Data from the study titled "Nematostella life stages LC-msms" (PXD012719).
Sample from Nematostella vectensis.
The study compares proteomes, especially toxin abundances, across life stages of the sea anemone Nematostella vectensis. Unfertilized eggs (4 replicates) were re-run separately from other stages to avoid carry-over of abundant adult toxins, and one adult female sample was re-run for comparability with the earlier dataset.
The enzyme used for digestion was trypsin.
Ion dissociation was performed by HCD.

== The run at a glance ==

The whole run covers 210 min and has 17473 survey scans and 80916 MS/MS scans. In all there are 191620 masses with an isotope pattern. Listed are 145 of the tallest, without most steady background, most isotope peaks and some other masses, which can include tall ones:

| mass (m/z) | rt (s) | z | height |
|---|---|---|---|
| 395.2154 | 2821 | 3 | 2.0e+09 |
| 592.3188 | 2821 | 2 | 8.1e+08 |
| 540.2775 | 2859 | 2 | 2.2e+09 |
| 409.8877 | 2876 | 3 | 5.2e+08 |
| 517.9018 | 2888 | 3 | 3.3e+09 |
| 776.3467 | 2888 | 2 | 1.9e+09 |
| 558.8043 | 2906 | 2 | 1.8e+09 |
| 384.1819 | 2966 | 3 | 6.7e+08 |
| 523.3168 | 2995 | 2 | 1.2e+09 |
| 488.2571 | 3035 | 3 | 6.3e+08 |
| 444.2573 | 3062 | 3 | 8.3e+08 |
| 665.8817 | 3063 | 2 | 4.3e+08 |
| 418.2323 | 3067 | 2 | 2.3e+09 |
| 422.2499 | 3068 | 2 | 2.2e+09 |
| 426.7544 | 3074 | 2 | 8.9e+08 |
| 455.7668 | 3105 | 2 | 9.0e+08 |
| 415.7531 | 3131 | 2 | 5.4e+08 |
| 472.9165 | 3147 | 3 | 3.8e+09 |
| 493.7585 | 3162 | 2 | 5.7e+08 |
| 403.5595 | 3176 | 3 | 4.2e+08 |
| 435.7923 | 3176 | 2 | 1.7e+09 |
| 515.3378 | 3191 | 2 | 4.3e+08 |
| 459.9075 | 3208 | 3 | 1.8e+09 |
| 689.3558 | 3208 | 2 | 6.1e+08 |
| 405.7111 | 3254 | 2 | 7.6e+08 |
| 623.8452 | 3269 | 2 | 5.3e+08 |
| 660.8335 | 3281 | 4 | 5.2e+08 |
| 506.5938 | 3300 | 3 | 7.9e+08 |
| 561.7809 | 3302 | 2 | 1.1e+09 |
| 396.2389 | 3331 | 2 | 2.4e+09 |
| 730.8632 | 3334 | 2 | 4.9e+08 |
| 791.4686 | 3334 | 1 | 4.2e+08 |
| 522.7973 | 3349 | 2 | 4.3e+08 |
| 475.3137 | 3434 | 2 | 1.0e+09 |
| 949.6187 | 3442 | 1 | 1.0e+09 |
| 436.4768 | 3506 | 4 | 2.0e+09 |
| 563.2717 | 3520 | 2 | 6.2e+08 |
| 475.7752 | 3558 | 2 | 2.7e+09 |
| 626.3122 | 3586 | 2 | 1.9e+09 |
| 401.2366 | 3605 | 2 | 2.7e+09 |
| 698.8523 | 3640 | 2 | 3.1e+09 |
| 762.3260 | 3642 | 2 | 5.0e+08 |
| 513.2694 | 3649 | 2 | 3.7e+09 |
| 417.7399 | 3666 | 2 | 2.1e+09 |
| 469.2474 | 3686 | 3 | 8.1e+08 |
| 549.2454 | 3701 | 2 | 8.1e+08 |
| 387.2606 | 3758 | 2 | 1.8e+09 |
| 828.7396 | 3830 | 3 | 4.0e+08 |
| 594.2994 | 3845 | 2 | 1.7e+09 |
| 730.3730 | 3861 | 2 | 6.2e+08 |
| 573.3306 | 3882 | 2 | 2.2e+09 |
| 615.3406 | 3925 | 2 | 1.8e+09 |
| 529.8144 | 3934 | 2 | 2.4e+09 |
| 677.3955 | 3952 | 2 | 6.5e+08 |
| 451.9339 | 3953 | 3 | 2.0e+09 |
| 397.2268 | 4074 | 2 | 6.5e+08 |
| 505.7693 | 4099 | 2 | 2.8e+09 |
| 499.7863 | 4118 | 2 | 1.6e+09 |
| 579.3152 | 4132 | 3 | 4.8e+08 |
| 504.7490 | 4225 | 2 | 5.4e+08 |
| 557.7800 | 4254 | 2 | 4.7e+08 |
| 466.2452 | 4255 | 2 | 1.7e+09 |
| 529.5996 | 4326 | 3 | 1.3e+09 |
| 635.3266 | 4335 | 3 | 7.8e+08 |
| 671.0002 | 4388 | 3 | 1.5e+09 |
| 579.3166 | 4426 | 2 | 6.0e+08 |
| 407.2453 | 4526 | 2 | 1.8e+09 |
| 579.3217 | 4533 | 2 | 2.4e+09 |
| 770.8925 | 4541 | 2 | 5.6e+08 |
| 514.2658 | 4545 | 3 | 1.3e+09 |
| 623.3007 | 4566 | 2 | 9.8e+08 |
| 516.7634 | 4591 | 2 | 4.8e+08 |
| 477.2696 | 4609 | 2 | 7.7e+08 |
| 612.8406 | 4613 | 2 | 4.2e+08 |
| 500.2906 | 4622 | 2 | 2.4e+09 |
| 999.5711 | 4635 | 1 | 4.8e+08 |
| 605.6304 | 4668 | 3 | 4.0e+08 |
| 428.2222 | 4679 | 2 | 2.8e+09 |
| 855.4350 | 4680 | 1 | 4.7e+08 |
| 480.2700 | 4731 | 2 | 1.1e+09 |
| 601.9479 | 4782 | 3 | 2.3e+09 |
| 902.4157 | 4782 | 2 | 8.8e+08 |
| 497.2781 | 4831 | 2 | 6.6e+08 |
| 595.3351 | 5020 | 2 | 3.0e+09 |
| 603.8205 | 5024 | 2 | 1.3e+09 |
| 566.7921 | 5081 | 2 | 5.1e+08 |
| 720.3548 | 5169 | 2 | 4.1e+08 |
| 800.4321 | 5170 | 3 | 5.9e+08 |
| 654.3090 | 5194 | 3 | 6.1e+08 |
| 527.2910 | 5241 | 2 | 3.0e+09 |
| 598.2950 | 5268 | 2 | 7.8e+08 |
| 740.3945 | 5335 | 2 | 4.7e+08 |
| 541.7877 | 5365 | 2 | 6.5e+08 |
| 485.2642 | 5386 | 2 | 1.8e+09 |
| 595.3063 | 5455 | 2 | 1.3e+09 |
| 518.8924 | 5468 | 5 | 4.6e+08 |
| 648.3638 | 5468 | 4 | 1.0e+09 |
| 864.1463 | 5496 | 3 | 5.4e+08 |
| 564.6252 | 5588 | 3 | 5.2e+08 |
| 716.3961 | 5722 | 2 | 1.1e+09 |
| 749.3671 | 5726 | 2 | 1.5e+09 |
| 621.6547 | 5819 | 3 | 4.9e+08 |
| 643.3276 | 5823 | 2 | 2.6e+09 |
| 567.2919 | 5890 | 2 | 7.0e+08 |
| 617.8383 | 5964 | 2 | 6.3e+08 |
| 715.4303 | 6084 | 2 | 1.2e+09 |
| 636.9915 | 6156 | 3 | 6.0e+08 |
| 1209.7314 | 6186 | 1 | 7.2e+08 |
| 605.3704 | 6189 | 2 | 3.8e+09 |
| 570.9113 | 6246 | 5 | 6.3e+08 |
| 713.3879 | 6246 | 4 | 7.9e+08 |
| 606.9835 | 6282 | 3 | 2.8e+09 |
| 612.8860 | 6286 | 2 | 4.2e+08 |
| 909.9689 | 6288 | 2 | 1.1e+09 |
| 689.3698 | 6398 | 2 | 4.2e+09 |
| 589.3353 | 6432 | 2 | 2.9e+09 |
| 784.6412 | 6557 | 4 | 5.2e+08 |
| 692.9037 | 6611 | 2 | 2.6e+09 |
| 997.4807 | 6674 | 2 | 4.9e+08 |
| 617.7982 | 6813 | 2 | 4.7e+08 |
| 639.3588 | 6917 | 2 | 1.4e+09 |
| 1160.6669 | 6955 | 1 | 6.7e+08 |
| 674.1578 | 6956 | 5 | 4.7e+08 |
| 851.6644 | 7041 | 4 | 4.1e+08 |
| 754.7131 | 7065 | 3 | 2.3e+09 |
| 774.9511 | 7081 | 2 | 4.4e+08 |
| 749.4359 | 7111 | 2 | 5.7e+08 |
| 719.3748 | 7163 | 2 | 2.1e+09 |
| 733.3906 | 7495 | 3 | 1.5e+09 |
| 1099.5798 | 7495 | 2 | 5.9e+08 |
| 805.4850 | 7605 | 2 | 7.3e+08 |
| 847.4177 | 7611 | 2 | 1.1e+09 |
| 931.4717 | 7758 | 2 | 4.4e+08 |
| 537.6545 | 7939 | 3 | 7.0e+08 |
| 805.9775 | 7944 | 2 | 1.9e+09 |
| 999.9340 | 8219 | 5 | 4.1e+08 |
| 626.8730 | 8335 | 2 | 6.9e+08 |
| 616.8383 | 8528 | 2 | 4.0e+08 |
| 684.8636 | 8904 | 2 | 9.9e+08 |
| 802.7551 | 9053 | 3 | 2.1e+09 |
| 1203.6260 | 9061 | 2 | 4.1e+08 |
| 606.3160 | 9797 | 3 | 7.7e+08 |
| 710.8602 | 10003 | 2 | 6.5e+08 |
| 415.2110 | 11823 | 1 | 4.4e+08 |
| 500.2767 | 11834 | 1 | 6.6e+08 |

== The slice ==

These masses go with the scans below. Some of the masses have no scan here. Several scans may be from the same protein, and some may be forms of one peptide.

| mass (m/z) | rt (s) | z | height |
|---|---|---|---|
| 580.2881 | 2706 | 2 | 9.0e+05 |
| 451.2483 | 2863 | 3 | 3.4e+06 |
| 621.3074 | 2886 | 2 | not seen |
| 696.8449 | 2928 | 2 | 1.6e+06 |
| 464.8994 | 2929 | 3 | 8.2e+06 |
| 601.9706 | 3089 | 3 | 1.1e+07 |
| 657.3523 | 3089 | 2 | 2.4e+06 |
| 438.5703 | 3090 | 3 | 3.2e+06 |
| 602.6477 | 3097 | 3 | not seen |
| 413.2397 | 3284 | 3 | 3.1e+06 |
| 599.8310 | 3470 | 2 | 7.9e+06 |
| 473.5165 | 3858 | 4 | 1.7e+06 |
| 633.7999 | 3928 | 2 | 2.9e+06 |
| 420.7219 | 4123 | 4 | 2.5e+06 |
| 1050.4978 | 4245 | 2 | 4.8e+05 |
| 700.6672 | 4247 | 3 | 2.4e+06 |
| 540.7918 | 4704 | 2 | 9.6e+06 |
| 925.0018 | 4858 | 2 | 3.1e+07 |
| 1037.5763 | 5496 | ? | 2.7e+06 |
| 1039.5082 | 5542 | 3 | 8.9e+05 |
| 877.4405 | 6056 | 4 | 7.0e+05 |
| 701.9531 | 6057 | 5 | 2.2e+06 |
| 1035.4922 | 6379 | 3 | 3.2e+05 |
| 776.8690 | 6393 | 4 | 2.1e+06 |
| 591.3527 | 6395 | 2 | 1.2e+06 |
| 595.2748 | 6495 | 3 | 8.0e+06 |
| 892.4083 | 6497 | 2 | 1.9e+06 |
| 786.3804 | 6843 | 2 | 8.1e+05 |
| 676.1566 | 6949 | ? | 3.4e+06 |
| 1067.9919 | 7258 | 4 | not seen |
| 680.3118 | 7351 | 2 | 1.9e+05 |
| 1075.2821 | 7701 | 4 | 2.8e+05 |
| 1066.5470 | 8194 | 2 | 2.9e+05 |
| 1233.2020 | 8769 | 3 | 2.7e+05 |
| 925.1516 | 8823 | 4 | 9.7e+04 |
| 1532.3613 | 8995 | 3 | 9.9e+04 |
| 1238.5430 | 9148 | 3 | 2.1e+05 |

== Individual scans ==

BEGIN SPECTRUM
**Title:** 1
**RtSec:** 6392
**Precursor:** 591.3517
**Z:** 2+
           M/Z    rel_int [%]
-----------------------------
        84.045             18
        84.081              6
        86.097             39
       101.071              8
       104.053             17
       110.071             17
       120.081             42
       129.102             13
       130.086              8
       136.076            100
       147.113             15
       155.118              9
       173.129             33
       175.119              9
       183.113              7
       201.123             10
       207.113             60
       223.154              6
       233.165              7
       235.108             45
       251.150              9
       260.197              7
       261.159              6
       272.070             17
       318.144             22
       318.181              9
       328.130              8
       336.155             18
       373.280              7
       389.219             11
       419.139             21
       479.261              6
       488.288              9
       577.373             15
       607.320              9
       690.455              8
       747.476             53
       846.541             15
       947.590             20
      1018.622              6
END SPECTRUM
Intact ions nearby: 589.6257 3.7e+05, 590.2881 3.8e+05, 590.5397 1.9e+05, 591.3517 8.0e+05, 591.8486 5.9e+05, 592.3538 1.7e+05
Candidate: YATVGIGFLIK
Match confidence: secure, 99%
Peak labels:
- 147.113: y(1) +K
- 260.197: y(2) +I
- 373.280: y(3) +L
- 577.373: y(5) +GF
- 690.455: y(6) +I
- 747.476: y(7) +G
- 846.541: y(8) +V
- 947.590: y(9) +T
- 1018.622: y(10) +A
- 235.108: b(2) +YA
- 336.155: b(3) +T
- 129.102: y(1)-H2O
- 130.086: y(1)-NH3
- 318.144: b(3)-H2O
- 207.113: a(2)
- 173.129: internal TV-CO
- 183.113: internal TV-H2O
- 201.123: internal TV
- 233.165: internal FL-CO
- 261.159: internal FL
- 318.181: internal IGF
- 84.081: imm. K-NH3
- 86.097: imm. L/I
- 120.081: imm. F
- 136.076: imm. Y

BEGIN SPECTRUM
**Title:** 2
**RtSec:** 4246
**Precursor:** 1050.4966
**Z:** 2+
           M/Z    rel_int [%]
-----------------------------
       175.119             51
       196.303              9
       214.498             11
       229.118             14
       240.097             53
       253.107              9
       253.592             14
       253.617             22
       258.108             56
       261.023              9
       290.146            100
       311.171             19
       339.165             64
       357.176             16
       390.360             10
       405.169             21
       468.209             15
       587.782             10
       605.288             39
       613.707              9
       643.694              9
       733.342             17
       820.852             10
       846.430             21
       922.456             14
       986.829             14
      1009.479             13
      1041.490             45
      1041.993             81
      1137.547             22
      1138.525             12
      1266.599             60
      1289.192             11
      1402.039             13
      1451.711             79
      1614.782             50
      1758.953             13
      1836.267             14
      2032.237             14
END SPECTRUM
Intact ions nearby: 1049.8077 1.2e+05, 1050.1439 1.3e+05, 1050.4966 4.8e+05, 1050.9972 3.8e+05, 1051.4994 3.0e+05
Candidate: EQVEYGKEQYLQSIDDR
Match confidence: secure, 99%
Peak labels:
- 175.119: y(1) +R
- 290.146: y(2) +D
- 405.169: y(3) +D
- 605.288: y(5) +SI
- 733.342: y(6) +Q
- 846.430: y(7) +L
- 1137.547: y(9) +QY
- 1266.599: y(10) +E
- 1451.711: y(12) +GK
- 1614.782: y(13) +Y
- 258.108: b(2) +EQ
- 357.176: b(3) +V
- 240.097: b(2)-H2O
- 339.165: b(3)-H2O
- 468.209: b(4)-H2O
- 1041.490: parent-H2O++
- 229.118: internal VE
- 1041.993: parent-H2O++ 13C

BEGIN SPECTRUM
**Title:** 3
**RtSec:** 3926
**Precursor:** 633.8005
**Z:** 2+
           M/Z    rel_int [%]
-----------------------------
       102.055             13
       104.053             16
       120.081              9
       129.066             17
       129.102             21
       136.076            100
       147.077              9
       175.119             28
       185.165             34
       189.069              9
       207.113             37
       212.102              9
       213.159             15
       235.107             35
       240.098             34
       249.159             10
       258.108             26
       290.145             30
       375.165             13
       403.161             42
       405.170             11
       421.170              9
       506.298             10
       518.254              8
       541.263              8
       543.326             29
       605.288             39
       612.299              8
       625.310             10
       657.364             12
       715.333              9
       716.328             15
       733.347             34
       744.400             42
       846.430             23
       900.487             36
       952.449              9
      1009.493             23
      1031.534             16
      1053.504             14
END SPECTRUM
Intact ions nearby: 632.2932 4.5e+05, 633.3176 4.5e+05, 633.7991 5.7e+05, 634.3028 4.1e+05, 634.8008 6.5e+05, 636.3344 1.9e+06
Compared with scan 2, the neutral mass is about 833.39 Da lighter. Recurring here: that scan's b(2), y(1), y(2), y(3), y(5), y(6) and y(7).
Candidate: EQYLQSIDDR
Match confidence: secure, 99%
Peak labels:
- 175.119: y(1) +R
- 290.145: y(2) +D
- 405.170: y(3) +D
- 518.254: y(4) +I
- 605.288: y(5) +S
- 733.347: y(6) +Q
- 846.430: y(7) +L
- 1009.493: y(8) +Y
- 258.108: b(2) +EQ
- 421.170: b(3) +Y
- 715.333: y(6)-H2O
- 240.098: b(2)-H2O
- 403.161: b(3)-H2O
- 102.055: a(1)
- 136.076: imm. Y
Probable second peptide in the scan: YAMGVSNPSALR, 2+, precursor 633.32. Ions: b(2) 235.107, y(5) 543.326, y(6) 657.364, y(7) 744.400, y(9) 900.487, y(10) 1031.534

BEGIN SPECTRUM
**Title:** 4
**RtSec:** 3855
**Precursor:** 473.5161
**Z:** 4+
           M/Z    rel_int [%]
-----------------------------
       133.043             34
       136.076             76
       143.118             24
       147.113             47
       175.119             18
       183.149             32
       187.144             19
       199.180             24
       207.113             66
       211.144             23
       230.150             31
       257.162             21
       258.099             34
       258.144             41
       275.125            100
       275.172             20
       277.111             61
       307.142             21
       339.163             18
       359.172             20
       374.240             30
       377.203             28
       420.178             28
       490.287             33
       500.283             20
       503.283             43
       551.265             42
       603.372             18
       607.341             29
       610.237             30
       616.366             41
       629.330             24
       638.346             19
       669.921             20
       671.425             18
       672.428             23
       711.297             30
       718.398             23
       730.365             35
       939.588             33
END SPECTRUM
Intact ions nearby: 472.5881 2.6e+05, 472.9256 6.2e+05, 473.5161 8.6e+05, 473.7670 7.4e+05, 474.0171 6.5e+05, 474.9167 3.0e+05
Candidate: HHYN(deam)GITKPLLLEVQK
Match confidence: secure, 98%
Peak labels:
- 147.113: y(1) +K
- 275.172: y(2) +Q
- 374.240: y(3) +V
- 503.283: y(4) +E
- 616.366: y(5) +L
- 939.588: y(8) +PLL
- 669.921: y(12)++
- 275.125: b(2) +HH
- 277.111: b(4)++ +YN(deam)
- 610.237: b(5) +G
- 638.346: b(11)++
- 257.162: y(2)-H2O
- 258.144: y(2)-NH3
- 420.178: b(3)-H2O
- 183.149: internal PL-CO
- 211.144: internal PL
- 230.150: internal TK
- 136.076: imm. Y

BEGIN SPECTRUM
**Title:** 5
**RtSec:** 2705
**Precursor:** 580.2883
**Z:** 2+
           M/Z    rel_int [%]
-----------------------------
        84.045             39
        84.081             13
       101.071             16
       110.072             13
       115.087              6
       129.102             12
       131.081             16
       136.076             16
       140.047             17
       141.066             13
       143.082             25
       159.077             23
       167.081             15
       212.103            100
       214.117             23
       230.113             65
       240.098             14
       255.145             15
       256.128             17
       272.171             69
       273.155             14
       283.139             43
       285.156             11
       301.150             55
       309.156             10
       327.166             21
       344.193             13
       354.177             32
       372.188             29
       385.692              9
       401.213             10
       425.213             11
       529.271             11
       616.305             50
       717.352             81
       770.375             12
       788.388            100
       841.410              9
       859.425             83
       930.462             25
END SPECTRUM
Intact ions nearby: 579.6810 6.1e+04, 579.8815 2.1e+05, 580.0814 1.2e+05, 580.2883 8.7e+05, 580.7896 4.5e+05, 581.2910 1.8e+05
Candidate: ASAAAATSQEPR
Match confidence: secure, 99%
Peak labels:
- 272.171: y(2) +PR
- 401.213: y(3) +E
- 529.271: y(4) +Q
- 616.305: y(5) +S
- 717.352: y(6) +T
- 788.388: y(7) +A
- 859.425: y(8) +A
- 930.462: y(9) +A
- 159.077: b(2) +AS
- 230.113: b(3) +A
- 301.150: b(4) +A
- 372.188: b(5) +A
- 255.145: y(2)-NH3
- 770.375: y(7)-H2O
- 385.692: y(7)-H2O++
- 841.410: y(8)-H2O
- 141.066: b(2)-H2O
- 212.103: b(3)-H2O
- 283.139: b(4)-H2O
- 354.177: b(5)-H2O
- 425.213: b(6)-H2O
- 131.081: a(2)
- 273.155: a(4)
- 344.193: a(5)
- 115.087: internal AA-CO
- 143.082: internal AA
- 214.117: internal AAA
- 285.156: internal AAAA
- 84.045: imm. E-H2O
- 101.071: imm. Q

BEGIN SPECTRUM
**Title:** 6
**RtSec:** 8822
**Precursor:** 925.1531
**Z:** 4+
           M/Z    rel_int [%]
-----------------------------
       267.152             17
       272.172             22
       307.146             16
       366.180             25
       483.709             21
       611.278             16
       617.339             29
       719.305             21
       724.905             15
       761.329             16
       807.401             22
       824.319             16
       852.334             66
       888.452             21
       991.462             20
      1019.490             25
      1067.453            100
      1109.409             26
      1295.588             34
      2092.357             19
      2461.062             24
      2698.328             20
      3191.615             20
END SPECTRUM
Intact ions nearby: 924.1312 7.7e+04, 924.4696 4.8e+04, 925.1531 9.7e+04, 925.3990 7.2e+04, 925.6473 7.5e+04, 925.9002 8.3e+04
Candidate: FPFC(cam)DANPC(cam)PMDQFEAYVNTIIPHNPAEDC(cam)K
Match confidence: uncertain, 60%
Other possibilities: something else (uncertain, 40%)
Peak labels:
- 307.146: y(2) +C(cam)K
- 719.305: y(6)
- 1067.453: y(9) +PHN
- 852.334: b(7)
- 1109.409: b(9) +PC(cam)

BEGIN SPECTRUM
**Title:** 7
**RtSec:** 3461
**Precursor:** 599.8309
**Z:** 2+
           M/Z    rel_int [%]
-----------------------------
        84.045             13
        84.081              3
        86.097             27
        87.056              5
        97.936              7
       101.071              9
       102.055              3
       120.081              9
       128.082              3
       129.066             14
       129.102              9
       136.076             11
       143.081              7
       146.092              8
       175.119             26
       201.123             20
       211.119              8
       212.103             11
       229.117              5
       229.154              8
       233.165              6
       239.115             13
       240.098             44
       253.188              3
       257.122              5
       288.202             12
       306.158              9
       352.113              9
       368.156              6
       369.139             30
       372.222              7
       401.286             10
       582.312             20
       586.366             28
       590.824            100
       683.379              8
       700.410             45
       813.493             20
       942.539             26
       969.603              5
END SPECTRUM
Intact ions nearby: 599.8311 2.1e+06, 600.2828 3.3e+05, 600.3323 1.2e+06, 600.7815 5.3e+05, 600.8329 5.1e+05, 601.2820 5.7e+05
Candidate: QQELNGQILR
Match confidence: secure, 99%
Peak labels:
- 175.119: y(1) +R
- 288.202: y(2) +L
- 401.286: y(3) +I
- 586.366: y(5) +GQ
- 700.410: y(6) +N
- 813.493: y(7) +L
- 942.539: y(8) +E
- 257.122: b(2) +QQ
- 683.379: y(6)-NH3
- 239.115: b(2)-H2O
- 240.098: b(2)-NH3
- 368.156: b(3)-H2O
- 369.139: b(3)-NH3
- 101.071: a(1)
- 590.824: parent-H2O++
- 84.045: imm. E-H2O
- 86.097: imm. L/I
- 87.056: imm. N
- 102.055: imm. E

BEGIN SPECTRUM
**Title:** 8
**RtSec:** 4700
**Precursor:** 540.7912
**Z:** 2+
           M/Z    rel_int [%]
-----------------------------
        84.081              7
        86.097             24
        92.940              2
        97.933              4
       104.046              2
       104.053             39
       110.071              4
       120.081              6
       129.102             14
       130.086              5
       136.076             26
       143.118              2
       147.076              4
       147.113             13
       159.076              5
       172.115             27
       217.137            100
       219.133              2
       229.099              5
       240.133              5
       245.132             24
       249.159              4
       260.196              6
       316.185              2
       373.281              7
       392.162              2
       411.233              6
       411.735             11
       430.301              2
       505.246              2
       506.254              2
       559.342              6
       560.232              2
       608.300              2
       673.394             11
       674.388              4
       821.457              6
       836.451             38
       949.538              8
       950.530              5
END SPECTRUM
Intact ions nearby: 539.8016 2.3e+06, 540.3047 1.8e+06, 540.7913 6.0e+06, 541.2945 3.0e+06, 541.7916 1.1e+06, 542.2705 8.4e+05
Candidate: MLYNGELLK
Match confidence: secure, 99%
Peak labels:
- 147.113: y(1) +K
- 260.196: y(2) +L
- 373.281: y(3) +L
- 559.342: y(5) +GE
- 673.394: y(6) +N
- 836.451: y(7) +Y
- 949.538: y(8) +L
- 245.132: b(2) +ML
- 129.102: y(1)-H2O
- 130.086: y(1)-NH3
- 217.137: a(2)
- 84.081: imm. K-NH3
- 86.097: imm. L/I
- 104.053: imm. M
- 136.076: imm. Y

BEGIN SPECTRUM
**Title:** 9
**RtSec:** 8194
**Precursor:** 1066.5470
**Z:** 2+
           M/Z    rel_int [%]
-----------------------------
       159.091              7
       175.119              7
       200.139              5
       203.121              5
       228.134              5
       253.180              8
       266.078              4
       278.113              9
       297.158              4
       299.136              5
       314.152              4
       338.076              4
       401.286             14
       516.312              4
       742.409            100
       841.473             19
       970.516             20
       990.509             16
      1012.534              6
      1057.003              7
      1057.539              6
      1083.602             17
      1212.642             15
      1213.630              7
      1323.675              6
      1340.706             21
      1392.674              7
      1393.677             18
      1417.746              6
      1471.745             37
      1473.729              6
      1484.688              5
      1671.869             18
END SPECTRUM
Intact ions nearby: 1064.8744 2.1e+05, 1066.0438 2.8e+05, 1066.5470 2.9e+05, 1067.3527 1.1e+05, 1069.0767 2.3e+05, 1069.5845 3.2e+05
Candidate: VMTQSIMQELEVPEDLIR as its M+1 isotope
Match confidence: secure, 99%
Peak labels:
- 175.119: y(1) +R
- 401.286: y(3) +LI
- 516.312: y(4) +D
- 742.409: y(6) +PE
- 841.473: y(7) +V
- 970.516: y(8) +E
- 1083.602: y(9) +L
- 1212.642: y(10) +E
- 1340.706: y(11) +Q
- 1471.745: y(12) +M
- 1671.869: y(14) +SI
- 1323.675: y(11)-NH3
- 314.152: b(3)-H2O
- 203.121: a(2)
- 1057.539: parent-NH3++

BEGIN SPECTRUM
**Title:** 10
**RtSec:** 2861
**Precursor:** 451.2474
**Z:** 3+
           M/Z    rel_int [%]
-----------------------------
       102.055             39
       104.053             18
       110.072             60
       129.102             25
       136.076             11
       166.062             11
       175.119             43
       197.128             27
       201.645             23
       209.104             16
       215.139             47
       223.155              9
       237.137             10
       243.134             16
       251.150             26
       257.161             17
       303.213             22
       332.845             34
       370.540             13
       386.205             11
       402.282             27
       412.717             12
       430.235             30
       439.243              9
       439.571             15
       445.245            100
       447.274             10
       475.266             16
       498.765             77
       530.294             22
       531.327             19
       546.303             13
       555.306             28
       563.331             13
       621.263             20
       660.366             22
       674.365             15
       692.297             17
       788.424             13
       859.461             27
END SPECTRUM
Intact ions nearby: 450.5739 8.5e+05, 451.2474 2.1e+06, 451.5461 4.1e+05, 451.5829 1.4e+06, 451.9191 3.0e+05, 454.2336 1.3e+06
Candidate: ELLHAQEEVKR
Match confidence: secure, 99%
Peak labels:
- 175.119: y(1) +R
- 303.213: y(2) +K
- 402.282: y(3) +V
- 201.645: y(3)++
- 531.327: y(4) +E
- 660.366: y(5) +E
- 788.424: y(6) +Q
- 859.461: y(7) +A
- 430.235: y(7)++
- 498.765: y(8)++ +H
- 332.845: y(8)+++
- 555.306: y(9)++ +L
- 370.540: y(9)+++
- 243.134: b(2) +EL
- 257.161: y(4)-H2O++
- 386.205: y(6)-NH3++
- 475.266: b(4)-H2O
- 546.303: b(5)-H2O
- 674.365: b(6)-H2O
- 102.055: a(1)
- 215.139: a(2)
- 445.245: parent-H2O+++
- 209.104: internal HA
- 223.155: internal LH-CO
- 251.150: internal LH
- 110.072: imm. H

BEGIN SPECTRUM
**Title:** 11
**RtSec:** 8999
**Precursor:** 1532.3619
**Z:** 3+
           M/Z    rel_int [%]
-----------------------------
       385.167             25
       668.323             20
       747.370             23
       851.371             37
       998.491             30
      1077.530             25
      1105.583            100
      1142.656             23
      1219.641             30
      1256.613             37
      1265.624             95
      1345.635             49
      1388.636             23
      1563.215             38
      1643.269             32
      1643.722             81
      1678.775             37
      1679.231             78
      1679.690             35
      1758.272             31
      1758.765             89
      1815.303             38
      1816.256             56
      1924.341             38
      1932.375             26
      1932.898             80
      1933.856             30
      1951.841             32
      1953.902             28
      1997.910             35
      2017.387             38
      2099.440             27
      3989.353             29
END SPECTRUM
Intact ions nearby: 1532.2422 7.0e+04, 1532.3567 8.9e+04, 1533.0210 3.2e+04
Candidate: LDGLYEC(cam)ILC(cam)AC(cam)C(cam)STSC(cam)PSYWWN(deam)ADKYLGPAVLMQAYR as its M+2 isotope
Match confidence: uncertain, 60%
Other possibilities: something else (uncertain, 40%)
Peak labels:
- 668.323: y(5)
- 1105.583: y(10)
- 1265.624: y(21)++
- 1345.635: y(22)++ +C(cam)
- 1563.215: y(26)++
- 1678.775: y(28)++ +AC(cam)
- 1758.765: y(29)++ +C(cam)
- 1815.303: y(30)++ +L
- 1951.841: y(32)++ +C(cam)I
- 851.371: b(7)
- 1077.530: b(9) +IL
- 1256.613: y(21)-H2O++
- 1679.690: b(27)-NH3++

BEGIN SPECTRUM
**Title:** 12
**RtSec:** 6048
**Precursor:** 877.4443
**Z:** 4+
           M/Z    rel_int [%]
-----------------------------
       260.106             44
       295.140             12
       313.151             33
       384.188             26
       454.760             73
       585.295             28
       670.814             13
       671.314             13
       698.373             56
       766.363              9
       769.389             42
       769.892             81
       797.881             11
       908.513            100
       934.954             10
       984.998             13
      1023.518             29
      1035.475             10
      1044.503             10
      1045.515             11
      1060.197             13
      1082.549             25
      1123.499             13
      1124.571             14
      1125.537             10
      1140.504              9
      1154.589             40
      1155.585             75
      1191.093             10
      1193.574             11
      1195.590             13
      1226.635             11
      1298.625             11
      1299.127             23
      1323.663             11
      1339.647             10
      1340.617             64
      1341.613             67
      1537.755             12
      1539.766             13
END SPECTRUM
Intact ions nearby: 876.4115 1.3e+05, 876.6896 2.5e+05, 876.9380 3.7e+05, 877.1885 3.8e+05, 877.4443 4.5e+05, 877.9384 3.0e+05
Candidate: C(cam)VLGAQHPEMPPVVTHNVLNDATDPILC(cam)HIR as its M+3 isotope
Match confidence: probable, 85%
Other possibilities: something else (outside chance, 15%)
Peak labels:
- 585.295: y(4)
- 698.373: y(5) +L
- 908.513: y(7) +PI
- 454.760: y(7)++
- 1124.571: y(9) +TD
- 1537.755: y(13)
- 769.389: y(13)++
- 1044.503: y(28)+++
- 260.106: b(2) +C(cam)V
- 766.363: b(7)
- 1123.499: b(10) +PEM
- 1298.625: b(24)++
- 769.892: y(13)++ 13C
- 1299.127: b(24)++ 13C

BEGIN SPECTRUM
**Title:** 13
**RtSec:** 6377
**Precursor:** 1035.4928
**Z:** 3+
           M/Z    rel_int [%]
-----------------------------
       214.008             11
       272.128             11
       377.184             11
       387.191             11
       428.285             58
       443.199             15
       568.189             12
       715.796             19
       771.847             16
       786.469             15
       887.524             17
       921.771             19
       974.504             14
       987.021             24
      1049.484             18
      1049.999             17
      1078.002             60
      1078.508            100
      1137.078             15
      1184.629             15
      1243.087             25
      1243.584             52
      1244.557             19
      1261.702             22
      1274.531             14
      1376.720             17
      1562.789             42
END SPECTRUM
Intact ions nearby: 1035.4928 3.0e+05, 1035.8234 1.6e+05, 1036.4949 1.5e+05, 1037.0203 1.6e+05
Candidate: AAYHGPC(cam)WDGDKAIWDC(cam)TLTSASLPAIK
Match confidence: probable, 90%
Peak labels:
- 428.285: y(4)
- 786.469: y(8)
- 887.524: y(9) +T
- 1261.702: y(12) +C(cam)TL
- 1376.720: y(13) +D
- 1562.789: y(14) +W
- 443.199: b(4)
- 771.847: b(14)++
- 987.021: y(18)-NH3++

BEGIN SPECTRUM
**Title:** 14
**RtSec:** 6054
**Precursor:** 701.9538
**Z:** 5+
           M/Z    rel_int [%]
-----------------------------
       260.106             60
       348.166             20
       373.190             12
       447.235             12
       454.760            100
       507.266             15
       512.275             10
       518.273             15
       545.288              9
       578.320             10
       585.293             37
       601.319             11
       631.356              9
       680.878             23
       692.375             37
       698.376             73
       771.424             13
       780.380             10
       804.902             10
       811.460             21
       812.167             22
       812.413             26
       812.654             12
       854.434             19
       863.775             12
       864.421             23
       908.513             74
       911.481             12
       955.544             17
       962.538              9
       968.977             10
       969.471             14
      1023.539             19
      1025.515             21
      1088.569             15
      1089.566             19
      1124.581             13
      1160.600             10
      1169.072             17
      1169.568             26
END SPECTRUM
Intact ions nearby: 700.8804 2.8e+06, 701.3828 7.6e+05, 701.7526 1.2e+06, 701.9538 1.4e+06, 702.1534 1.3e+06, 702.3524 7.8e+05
Candidate: C(cam)VLGAQHPEMPPVVTHNVLNDATDPILC(cam)HIR as its M+2 isotope
Match confidence: favoured, 80%
Other possibilities: something else (outside chance, 20%)
Peak labels:
- 585.293: y(4)
- 698.376: y(5) +L
- 811.460: y(6) +I
- 908.513: y(7) +P
- 454.760: y(7)++
- 1023.539: y(8) +D
- 512.275: y(8)++
- 1124.581: y(9) +T
- 1025.515: y(27)+++
- 260.106: b(2) +C(cam)V
- 373.190: b(3) +L
- 631.356: internal PPVVTH

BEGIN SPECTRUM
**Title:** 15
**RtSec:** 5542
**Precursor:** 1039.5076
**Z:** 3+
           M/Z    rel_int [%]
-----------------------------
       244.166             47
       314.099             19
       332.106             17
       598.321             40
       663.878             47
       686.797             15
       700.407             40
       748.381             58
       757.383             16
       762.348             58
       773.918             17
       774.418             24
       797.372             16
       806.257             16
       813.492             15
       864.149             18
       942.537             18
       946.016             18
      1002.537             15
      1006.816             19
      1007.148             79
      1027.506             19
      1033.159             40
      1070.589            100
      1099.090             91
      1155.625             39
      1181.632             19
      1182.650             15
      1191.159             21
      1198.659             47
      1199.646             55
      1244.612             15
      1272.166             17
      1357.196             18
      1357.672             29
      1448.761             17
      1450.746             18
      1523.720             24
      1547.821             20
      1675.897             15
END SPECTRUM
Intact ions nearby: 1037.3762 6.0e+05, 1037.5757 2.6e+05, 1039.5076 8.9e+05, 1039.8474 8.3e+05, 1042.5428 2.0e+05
Candidate: ESDAGDC(cam)AIGHLTLEGYKQQELNGQILR as its M+1 isotope
Match confidence: probable, 90%
Peak labels:
- 700.407: y(6)
- 813.492: y(7) +L
- 942.537: y(8) +E
- 1070.589: y(9) +Q
- 1198.659: y(10) +Q
- 663.878: y(11)++ +K
- 773.918: y(13)++ +GY
- 1675.897: y(14) +E
- 1099.090: y(19)++
- 1155.625: y(20)++ +I
- 1191.159: y(21)++ +A
- 1357.196: y(24)++ +GDC(cam)
- 332.106: b(3) +ESD
- 806.257: b(8)
- 1181.632: y(10)-NH3
- 1182.650: y(21)-NH3++
- 314.099: b(3)-H2O
- 1033.159: parent-H2O+++
- 774.418: y(13)++ 13C

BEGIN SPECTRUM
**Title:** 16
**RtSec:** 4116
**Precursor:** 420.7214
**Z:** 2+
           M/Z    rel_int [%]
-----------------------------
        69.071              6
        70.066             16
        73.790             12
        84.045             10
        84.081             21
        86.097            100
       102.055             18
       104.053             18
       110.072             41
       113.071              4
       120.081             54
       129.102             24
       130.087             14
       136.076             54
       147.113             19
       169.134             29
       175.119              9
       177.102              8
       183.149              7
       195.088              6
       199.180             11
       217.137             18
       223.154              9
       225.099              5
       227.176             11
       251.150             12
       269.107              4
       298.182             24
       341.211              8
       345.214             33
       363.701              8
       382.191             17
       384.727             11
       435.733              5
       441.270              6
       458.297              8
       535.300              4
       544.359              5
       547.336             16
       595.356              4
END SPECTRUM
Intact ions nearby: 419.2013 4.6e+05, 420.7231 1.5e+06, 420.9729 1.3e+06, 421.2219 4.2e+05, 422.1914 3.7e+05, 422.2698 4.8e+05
Candidate: not identified

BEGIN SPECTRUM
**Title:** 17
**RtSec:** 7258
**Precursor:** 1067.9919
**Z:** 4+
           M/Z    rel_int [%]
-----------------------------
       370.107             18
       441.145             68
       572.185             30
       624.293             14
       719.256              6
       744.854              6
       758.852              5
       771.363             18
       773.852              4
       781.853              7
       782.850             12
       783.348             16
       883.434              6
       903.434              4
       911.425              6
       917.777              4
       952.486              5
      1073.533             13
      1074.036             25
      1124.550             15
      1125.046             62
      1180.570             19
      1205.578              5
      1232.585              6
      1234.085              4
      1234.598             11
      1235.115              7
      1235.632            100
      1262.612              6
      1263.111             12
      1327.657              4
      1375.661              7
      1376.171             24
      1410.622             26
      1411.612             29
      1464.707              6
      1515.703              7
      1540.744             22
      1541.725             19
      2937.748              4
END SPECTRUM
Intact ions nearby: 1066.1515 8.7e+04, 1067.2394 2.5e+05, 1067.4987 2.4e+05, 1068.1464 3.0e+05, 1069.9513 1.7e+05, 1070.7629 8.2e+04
Candidate: GC(cam)HLGVFPSYYEPWGYTRAEC(cam)TVMGIPSVTTNLSGFGR as its M+2 isotope
Match confidence: uncertain, 60%
Other possibilities: something else (uncertain, 40%)
Peak labels:
- 952.486: y(9)
- 1235.632: y(12) +PSV
- 624.293: b(6)
- 771.363: b(7) +F
- 1410.622: b(12)

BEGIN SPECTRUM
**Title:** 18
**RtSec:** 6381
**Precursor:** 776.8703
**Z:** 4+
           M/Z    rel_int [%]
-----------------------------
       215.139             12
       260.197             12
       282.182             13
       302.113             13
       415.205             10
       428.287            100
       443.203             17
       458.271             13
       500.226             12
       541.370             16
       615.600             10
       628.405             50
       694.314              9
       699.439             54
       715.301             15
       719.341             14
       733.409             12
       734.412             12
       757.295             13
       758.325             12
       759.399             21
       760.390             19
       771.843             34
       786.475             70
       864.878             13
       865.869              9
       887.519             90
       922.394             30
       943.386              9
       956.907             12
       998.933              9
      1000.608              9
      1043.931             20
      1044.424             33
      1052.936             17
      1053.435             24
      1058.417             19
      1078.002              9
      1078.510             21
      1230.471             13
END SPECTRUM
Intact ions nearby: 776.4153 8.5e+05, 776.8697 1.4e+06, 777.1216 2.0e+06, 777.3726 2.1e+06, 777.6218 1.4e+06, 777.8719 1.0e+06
The same neutral mass as scan 13, in a different charge state and at about the same time. Recurring here: that scan's b(4), b(14)++, y(4), y(8) and y(9).
Candidate: AAYHGPC(cam)WDGDKAIWDC(cam)TLTSASLPAIK
Match confidence: secure, 99%
Peak labels:
- 260.197: y(2) +IK
- 428.287: y(4) +PA
- 541.370: y(5) +L
- 628.405: y(6) +S
- 699.439: y(7) +A
- 786.475: y(8) +S
- 887.519: y(9) +T
- 1000.608: y(10) +L
- 443.203: b(4)
- 500.226: b(5) +G
- 943.386: b(8) +PC(cam)W
- 1058.417: b(9) +D
- 1230.471: b(11) +GD
- 715.301: b(13)++ +KA
- 771.843: b(14)++ +I
- 864.878: b(15)++ +W
- 922.394: b(16)++ +D
- 1052.936: b(18)++ +C(cam)T
- 1043.931: b(18)-H2O++
- 1044.424: b(18)-NH3++
- 215.139: internal TL
- 282.182: internal LPA
- 302.113: internal WD
- 1053.435: b(18)++ 13C

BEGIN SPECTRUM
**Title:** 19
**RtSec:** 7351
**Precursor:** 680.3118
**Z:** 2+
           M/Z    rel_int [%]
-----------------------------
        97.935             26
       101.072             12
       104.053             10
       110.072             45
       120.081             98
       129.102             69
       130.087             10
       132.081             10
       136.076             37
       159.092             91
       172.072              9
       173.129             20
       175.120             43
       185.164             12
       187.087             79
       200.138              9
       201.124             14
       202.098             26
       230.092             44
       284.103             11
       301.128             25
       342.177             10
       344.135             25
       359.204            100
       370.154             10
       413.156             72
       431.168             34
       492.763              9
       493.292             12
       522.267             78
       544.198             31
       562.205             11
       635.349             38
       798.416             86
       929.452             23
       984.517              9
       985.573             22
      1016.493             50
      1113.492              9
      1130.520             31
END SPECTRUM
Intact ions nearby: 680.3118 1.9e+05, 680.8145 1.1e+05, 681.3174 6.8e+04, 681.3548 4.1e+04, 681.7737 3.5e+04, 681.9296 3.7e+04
Candidate: (carb)-WNSMYLYPSR
Match confidence: probable, 90%
Peak labels:
- 175.120: y(1) +R
- 359.204: y(3) +PS
- 522.267: y(4) +Y
- 635.349: y(5) +L
- 798.416: y(6) +Y
- 929.452: y(7) +M
- 1016.493: y(8) +S
- 1130.520: y(9) +N
- 230.092: b(1) +(carb)-W
- 344.135: b(2) +N
- 431.168: b(3) +S
- 562.205: b(4) +M
- 342.177: y(3)-NH3
- 1113.492: y(9)-NH3
- 413.156: b(3)-H2O
- 544.198: b(4)-H2O
- 202.098: a(1)
- 104.053: imm. M
- 136.076: imm. Y
- 159.092: imm. W

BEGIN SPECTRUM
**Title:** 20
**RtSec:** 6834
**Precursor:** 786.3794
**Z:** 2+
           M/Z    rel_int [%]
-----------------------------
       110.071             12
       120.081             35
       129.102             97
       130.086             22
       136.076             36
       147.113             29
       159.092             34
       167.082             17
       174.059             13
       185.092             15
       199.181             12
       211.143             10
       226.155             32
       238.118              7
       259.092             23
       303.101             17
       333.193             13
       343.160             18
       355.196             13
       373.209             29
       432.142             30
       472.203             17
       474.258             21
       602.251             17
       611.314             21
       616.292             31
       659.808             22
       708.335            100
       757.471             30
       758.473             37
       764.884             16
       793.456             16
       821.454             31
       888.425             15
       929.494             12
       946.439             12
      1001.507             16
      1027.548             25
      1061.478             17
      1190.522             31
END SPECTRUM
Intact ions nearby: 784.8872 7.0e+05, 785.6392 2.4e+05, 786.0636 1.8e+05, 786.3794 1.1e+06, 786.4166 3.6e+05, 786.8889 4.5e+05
Candidate: (ac)-MEEIGIIQPQEDK
Match confidence: probable, 90%
Peak labels:
- 147.113: y(1) +K
- 616.292: y(5)
- 1027.548: y(9)
- 174.059: b(1) +(ac)-M
- 303.101: b(2) +E
- 432.142: b(3) +E
- 602.251: b(5) +IG
- 129.102: y(1)-H2O
- 130.086: y(1)-NH3

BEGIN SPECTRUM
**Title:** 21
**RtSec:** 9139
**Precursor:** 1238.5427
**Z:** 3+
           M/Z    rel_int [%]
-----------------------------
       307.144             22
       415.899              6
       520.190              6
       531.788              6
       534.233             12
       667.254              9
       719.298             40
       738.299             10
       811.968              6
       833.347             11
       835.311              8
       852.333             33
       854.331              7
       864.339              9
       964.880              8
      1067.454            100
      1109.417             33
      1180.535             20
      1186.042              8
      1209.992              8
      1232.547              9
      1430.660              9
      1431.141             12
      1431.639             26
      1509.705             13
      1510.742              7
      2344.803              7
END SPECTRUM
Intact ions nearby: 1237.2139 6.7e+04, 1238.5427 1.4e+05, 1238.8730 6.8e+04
Candidate: FPFC(cam)DANPC(cam)PM(ox)DQFEAYVNTIIPHNPAEDC(cam)K
Match confidence: probable, 90%
Peak labels:
- 307.144: y(2) +C(cam)K
- 719.298: y(6)
- 833.347: y(7) +N
- 1067.454: y(9) +PH
- 534.233: y(9)++
- 1180.535: y(10) +I
- 1431.639: y(24)++
- 667.254: b(5)
- 738.299: b(6) +A
- 852.333: b(7) +N
- 1109.417: b(9) +PC(cam)
- 835.311: b(7)-NH3
- 520.190: internal PFC(cam)D

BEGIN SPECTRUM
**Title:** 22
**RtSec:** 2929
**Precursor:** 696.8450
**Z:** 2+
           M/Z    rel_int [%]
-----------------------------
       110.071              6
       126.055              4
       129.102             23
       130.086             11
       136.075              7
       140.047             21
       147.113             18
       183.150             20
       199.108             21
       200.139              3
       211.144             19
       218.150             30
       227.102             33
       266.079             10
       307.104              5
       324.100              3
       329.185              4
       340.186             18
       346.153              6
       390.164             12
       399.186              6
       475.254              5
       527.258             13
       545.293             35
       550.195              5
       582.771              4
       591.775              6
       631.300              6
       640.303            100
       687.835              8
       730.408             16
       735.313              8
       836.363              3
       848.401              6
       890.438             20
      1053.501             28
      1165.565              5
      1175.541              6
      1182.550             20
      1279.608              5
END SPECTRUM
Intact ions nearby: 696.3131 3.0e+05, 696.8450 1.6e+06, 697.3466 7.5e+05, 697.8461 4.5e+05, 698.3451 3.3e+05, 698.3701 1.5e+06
Candidate: LPEYC(cam)GKPTEAK
Match confidence: secure, 99%
Peak labels:
- 147.113: y(1) +K
- 218.150: y(2) +A
- 545.293: y(5) +PTE
- 730.408: y(7) +GK
- 890.438: y(8) +C(cam)
- 1053.501: y(9) +Y
- 527.258: y(9)++
- 1182.550: y(10) +E
- 591.775: y(10)++
- 1279.608: y(11) +P
- 640.303: y(11)++
- 211.144: b(2) +LP
- 340.186: b(3) +E
- 848.401: b(7)
- 1175.541: b(10) +PTE
- 129.102: y(1)-H2O
- 130.086: y(1)-NH3
- 200.139: y(2)-H2O
- 329.185: y(3)-H2O
- 582.771: y(10)-H2O++
- 631.300: y(11)-H2O++
- 183.150: a(2)
- 687.835: parent-H2O++
- 199.108: internal PT
- 227.102: internal PE
- 324.100: internal YC(cam)
- 346.153: internal C(cam)GK
- 390.164: internal PEY
- 399.186: internal PTEA
- 550.195: internal PEYC(cam)
- 735.313: internal PEYC(cam)GK
- 136.075: imm. Y

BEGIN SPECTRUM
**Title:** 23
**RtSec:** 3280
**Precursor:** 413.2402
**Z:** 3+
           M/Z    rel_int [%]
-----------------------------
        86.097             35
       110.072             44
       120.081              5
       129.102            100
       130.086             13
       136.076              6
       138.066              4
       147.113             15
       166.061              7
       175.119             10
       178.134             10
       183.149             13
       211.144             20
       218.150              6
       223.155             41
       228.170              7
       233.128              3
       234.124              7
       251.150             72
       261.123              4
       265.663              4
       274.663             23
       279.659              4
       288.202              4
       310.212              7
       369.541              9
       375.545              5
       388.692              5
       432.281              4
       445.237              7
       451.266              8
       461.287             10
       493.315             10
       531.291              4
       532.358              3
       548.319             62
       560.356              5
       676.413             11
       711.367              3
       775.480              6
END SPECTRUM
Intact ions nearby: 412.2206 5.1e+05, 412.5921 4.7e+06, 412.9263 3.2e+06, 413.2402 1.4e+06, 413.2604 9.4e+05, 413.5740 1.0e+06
Candidate: LHLGHTFTLAK
Match confidence: secure, 99%
Peak labels:
- 147.113: y(1) +K
- 218.150: y(2) +A
- 432.281: y(4) +TL
- 375.545: y(10)+++
- 251.150: b(2) +LH
- 279.659: b(5)++ +LGH
- 129.102: y(1)-H2O
- 130.086: y(1)-NH3
- 445.237: b(8)-H2O++
- 223.155: a(2)
- 86.097: imm. L/I
- 110.072: imm. H
- 120.081: imm. F

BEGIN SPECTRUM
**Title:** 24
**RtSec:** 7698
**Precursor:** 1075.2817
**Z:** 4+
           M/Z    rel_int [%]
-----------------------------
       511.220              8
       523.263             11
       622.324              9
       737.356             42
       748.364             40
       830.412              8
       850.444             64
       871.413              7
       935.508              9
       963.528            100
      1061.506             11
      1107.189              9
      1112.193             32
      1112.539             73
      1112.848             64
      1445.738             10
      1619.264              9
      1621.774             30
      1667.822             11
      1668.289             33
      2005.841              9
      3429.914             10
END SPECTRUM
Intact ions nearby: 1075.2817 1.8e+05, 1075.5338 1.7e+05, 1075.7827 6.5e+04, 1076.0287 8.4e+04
Candidate: HSNALVDILPPEADSSIAMLTNEEKPNVSYAEIGGMDIQK as its M+1 isotope
Match confidence: uncertain, 45%
Other possibilities: HSNALVDILPPEADSSIAMLTN(deam)EEKPNVSYAEIGGMDIQK (outside chance, 10%); something else (uncertain, 45%)
Either deamidation, or the instrument picked a heavier isotope.
Peak labels, assuming the first:
- 748.364: y(7)
- 1621.774: y(15)
- 1061.506: y(19)++
- 1619.264: y(30)++
- 1667.822: y(31)++ +P
- 1112.193: y(31)+++
- 523.263: b(5)
- 622.324: b(6) +V
- 737.356: b(7) +D
- 850.444: b(8) +I
- 963.528: b(9) +L

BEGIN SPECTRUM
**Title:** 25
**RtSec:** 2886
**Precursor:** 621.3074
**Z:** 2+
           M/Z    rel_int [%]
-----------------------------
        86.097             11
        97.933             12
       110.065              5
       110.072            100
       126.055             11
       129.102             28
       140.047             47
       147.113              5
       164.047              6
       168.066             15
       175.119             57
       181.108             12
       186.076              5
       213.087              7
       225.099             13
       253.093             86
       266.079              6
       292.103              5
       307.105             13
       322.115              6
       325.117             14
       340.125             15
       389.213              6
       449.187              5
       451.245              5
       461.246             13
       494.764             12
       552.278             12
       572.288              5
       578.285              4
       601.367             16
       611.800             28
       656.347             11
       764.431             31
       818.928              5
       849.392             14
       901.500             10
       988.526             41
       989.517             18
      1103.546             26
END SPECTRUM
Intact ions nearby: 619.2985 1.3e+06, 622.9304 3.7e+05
Candidate: HDSHYIVVDR as its M+1 isotope
Match confidence: secure, 99%
Peak labels:
- 175.119: y(1) +R
- 389.213: y(3) +VD
- 601.367: y(5) +IV
- 764.431: y(6) +Y
- 451.245: y(7)++ +H
- 988.526: y(8) +S
- 494.764: y(8)++
- 1103.546: y(9) +D
- 552.278: y(9)++
- 253.093: b(2) +HD
- 340.125: b(3) +S
- 322.115: b(3)-H2O
- 225.099: a(2)
- 611.800: parent-H2O++
- 86.097: imm. L/I
- 110.072: imm. H

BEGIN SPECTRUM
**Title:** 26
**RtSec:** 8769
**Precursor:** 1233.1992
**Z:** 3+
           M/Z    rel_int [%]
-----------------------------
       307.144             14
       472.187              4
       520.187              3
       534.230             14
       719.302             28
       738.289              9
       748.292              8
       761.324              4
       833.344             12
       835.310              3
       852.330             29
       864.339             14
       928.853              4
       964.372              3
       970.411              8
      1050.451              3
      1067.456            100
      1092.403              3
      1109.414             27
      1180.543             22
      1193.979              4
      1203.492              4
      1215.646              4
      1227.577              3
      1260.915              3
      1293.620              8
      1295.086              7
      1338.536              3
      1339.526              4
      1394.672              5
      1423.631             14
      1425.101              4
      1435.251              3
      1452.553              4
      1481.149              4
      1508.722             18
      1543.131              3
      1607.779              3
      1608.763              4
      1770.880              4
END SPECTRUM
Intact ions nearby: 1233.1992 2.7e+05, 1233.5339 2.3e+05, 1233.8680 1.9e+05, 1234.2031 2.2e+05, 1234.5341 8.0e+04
Relative to scan 21, the neutral mass is about 16.03 Da lighter. Recurring here: that scan's b(7), b(9), y(2), y(6), y(7), y(9), y(9)++ and y(10). Moved by the same mass, divided by the ion's charge: that scan's y(24)++ to 1423.631.
Candidate: FPFC(cam)DANPC(cam)PMDQFEAYVNTIIPHNPAEDC(cam)K
Match confidence: secure, 98%
Peak labels:
- 307.144: y(2) +C(cam)K
- 719.302: y(6)
- 833.344: y(7) +N
- 970.411: y(8) +H
- 1067.456: y(9) +P
- 534.230: y(9)++
- 1180.543: y(10) +I
- 1293.620: y(11) +I
- 1394.672: y(12) +T
- 1508.722: y(13) +N
- 1607.779: y(14) +V
- 1295.086: y(22)++
- 1423.631: y(24)++ +PC(cam)
- 738.289: b(6)
- 852.330: b(7) +N
- 1109.414: b(9) +PC(cam)
- 1452.553: b(12) +PMD
- 835.310: b(7)-NH3
- 1092.403: b(9)-NH3
- 1481.149: b(25)-H2O++
- 472.187: internal PMDQ
- 520.187: internal PFC(cam)D
- 748.292: internal PMDQFE

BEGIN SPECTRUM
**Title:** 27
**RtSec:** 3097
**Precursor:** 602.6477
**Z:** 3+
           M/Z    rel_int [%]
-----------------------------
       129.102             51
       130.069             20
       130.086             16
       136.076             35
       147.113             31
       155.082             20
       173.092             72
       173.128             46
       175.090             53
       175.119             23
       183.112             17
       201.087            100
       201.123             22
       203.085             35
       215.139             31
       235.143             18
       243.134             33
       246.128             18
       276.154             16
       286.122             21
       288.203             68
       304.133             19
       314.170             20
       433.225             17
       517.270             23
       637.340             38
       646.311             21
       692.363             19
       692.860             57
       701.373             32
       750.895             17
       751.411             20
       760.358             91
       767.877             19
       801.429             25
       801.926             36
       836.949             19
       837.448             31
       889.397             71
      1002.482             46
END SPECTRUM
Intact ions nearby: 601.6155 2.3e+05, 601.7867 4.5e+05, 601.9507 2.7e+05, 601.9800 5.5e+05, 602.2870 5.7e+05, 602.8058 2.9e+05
Candidate: MATVQGSQEQIQKVEK as its M+2 isotope
Match confidence: probable, 90%
Peak labels:
- 147.113: y(1) +K
- 276.154: y(2) +E
- 637.340: y(11)++
- 701.373: y(12)++ +Q
- 750.895: y(13)++ +V
- 801.429: y(14)++ +T
- 836.949: y(15)++ +A
- 203.085: b(2) +MA
- 304.133: b(3) +T
- 129.102: y(1)-H2O
- 130.086: y(1)-NH3
- 130.069: y(2)-NH3++
- 692.363: y(12)-H2O++
- 692.860: y(12)-NH3++
- 286.122: b(3)-H2O
- 175.090: a(2)
- 801.926: y(14)++ 13C
- 837.448: y(15)++ 13C

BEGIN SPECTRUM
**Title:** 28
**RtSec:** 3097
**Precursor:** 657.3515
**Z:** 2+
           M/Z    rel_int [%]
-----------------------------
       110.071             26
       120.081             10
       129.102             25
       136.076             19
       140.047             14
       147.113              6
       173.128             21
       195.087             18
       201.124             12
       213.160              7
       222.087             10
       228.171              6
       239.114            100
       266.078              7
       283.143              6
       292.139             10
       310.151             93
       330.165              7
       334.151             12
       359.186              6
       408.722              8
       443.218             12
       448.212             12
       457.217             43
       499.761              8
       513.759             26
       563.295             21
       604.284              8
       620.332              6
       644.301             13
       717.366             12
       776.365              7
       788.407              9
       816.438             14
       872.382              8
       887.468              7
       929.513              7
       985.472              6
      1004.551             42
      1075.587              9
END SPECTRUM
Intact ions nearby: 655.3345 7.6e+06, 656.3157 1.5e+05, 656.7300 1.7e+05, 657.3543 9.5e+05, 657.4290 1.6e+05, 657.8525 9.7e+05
Candidate: THAPPGGASHIVLG
Match confidence: probable, 90%
Peak labels:
- 1004.551: y(11)
- 1075.587: y(12) +A
- 239.114: b(2) +TH
- 310.151: b(3) +A
- 776.365: b(9)
- 457.217: b(10)++ +H
- 513.759: b(11)++ +I
- 563.295: b(12)++ +V
- 292.139: b(3)-H2O
- 448.212: b(10)-H2O++
- 213.160: internal IV
- 110.071: imm. H

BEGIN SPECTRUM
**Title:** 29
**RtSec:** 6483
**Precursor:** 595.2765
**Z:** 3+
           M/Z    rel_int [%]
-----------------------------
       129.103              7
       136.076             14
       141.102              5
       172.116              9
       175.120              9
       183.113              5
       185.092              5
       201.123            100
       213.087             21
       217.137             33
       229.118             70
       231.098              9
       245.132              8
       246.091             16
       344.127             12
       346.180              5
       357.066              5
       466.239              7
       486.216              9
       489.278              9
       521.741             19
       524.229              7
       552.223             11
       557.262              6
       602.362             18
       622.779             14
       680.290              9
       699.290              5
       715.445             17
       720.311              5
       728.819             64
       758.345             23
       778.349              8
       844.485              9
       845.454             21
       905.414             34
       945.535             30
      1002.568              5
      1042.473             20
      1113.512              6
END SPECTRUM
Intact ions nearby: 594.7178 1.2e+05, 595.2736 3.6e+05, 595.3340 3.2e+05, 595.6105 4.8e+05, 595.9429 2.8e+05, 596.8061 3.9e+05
Candidate: DLVPDMAHFYEQYR
Match confidence: secure, 99%
Peak labels:
- 175.120: y(1) +R
- 466.239: y(3) +QY
- 758.345: y(5) +YE
- 905.414: y(6) +F
- 1042.473: y(7) +H
- 521.741: y(7)++
- 1113.512: y(8) +A
- 557.262: y(8)++
- 622.779: y(9)++ +M
- 680.290: y(10)++ +D
- 728.819: y(11)++ +P
- 486.216: y(11)+++
- 778.349: y(12)++ +V
- 229.118: b(2) +DL
- 720.311: y(11)-NH3++
- 201.123: a(2)
- 185.092: internal PD-CO
- 213.087: internal PD
- 344.127: internal PDM
- 552.223: internal PDMAH
- 699.290: internal PDMAHF
- 136.076: imm. Y

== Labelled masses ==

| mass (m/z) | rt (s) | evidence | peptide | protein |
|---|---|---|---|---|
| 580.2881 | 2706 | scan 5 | ASAAAATSQEPR | Succinate dehydrogenase [ubiquinone] iron-sulfur subunit, mitochondrial (A7RU24) |
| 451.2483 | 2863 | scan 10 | ELLHAQEEVKR | 26S proteasome regulatory subunit 6B (A7RYL2) |
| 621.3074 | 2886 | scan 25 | HDSHYIVVDR as its M+1 isotope | Acid phosphatase (A7RLP2) |
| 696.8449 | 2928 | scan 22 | LPEYC(cam)GKPTEAK | Acid phosphatase (A7RLP2) |
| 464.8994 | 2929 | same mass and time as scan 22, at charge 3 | LPEYC(cam)GKPTEAK | Acid phosphatase (A7RLP2) |
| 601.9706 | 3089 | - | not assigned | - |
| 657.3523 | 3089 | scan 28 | THAPPGGASHIVLG | Microtubule-associated protein Jupiter (A7SLR0) |
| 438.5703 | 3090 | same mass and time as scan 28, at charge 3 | THAPPGGASHIVLG | Microtubule-associated protein Jupiter (A7SLR0) |
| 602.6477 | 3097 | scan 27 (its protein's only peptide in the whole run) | MATVQGSQEQIQKVEK as its M+2 isotope | K Homology domain-containing protein (A7SDL7) (rests on one peptide) |
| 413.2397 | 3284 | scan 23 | LHLGHTFTLAK | leucine--tRNA ligase (A7S765) |
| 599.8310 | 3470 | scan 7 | QQELNGQILR | Acid phosphatase (A7RLP2) |
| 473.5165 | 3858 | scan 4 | HHYN(deam)GITKPLLLEVQK | Acid phosphatase (A7RLP2) |
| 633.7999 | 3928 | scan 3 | EQYLQSIDDR | Succinate dehydrogenase [ubiquinone] iron-sulfur subunit, mitochondrial (A7RU24) |
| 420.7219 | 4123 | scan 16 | not assigned | - |
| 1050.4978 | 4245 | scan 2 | EQVEYGKEQYLQSIDDR | Succinate dehydrogenase [ubiquinone] iron-sulfur subunit, mitochondrial (A7RU24) |
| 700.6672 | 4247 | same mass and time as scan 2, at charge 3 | EQVEYGKEQYLQSIDDR | Succinate dehydrogenase [ubiquinone] iron-sulfur subunit, mitochondrial (A7RU24) |
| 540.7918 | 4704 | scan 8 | MLYNGELLK | Acid phosphatase (A7RLP2) |
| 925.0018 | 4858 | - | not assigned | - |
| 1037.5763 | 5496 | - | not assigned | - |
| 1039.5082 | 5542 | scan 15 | ESDAGDC(cam)AIGHLTLEGYKQQELNGQILR as its M+1 isotope | Acid phosphatase (A7RLP2) |
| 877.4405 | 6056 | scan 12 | C(cam)VLGAQHPEMPPVVTHNVLNDATDPILC(cam)HIR as its M+3 isotope | Glycogen [starch] synthase (A7RZD4) |
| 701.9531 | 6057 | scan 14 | C(cam)VLGAQHPEMPPVVTHNVLNDATDPILC(cam)HIR as its M+2 isotope (uncertain) | Glycogen [starch] synthase (A7RZD4), if the peptide is right |
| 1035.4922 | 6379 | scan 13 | AAYHGPC(cam)WDGDKAIWDC(cam)TLTSASLPAIK | Acid phosphatase (A7RLP2) |
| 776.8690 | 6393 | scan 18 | AAYHGPC(cam)WDGDKAIWDC(cam)TLTSASLPAIK | Acid phosphatase (A7RLP2) |
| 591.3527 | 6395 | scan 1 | YATVGIGFLIK | Acid phosphatase (A7RLP2) |
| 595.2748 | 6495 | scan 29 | DLVPDMAHFYEQYR | Succinate dehydrogenase [ubiquinone] iron-sulfur subunit, mitochondrial (A7RU24) |
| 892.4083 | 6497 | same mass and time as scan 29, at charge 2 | DLVPDMAHFYEQYR | Succinate dehydrogenase [ubiquinone] iron-sulfur subunit, mitochondrial (A7RU24) |
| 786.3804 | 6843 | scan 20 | (ac)-MEEIGIIQPQEDK | 26S proteasome regulatory subunit 6B (A7RYL2) |
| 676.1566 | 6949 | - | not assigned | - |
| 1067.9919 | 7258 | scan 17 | GC(cam)HLGVFPSYYEPWGYTRAEC(cam)TVMGIPSVTTNLSGFGR as its M+2 isotope (uncertain) | Glycogen [starch] synthase (A7RZD4), if the peptide is right |
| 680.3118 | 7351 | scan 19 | (carb)-WNSMYLYPSR | Acid phosphatase (A7RLP2) |
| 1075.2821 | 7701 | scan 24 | HSNALVDILPPEADSSIAMLTNEEKPNVSYAEIGGMDIQK as its M+1 isotope (only a guess) | 26S proteasome regulatory subunit 6B (A7RYL2), if the peptide is right |
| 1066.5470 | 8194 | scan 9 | VMTQSIMQELEVPEDLIR as its M+1 isotope | Fe2OG dioxygenase domain-containing protein (A7RHL8) |
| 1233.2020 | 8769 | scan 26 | FPFC(cam)DANPC(cam)PMDQFEAYVNTIIPHNPAEDC(cam)K | Acid phosphatase (A7RLP2) |
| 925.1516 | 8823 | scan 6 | FPFC(cam)DANPC(cam)PMDQFEAYVNTIIPHNPAEDC(cam)K (uncertain) | Acid phosphatase (A7RLP2), if the peptide is right |
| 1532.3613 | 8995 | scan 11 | LDGLYEC(cam)ILC(cam)AC(cam)C(cam)STSC(cam)PSYWWN(deam)ADKYLGPAVLMQAYR as its M+2 isotope (uncertain) | Succinate dehydrogenase [ubiquinone] iron-sulfur subunit, mitochondrial (A7RU24), if the peptide is right |
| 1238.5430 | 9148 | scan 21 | FPFC(cam)DANPC(cam)PM(ox)DQFEAYVNTIIPHNPAEDC(cam)K | Acid phosphatase (A7RLP2) |

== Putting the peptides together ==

- Scans 1, 4, 7, 8, 13, 15, 18, 19, 21, 22, 25 and 26: 10 peptides of Acid phosphatase (NEMVEDRAFT_v1g239170, A7RLP2). These scans cover residues 23-34, 59-96, 107-134, 224-239, 308-317, 320-330 and 401-440 of its 460 residues. Scan 6 may belong here too.
- Scans 2, 3, 5 and 29: 4 peptides of Succinate dehydrogenase [ubiquinone] iron-sulfur subunit, mitochondrial (NEMVEDRAFT_v1g181975, A7RU24). These scans cover residues 29-40, 139-152 and 162-178 of its 284 residues. Scan 11 may belong here too.
- Scans 10 and 20: 2 peptides of 26S proteasome regulatory subunit 6B (NEMVEDRAFT_v1g236753, A7RYL2). These scans cover residues 1-13 and 70-80 of its 417 residues. Scan 24 may belong here too.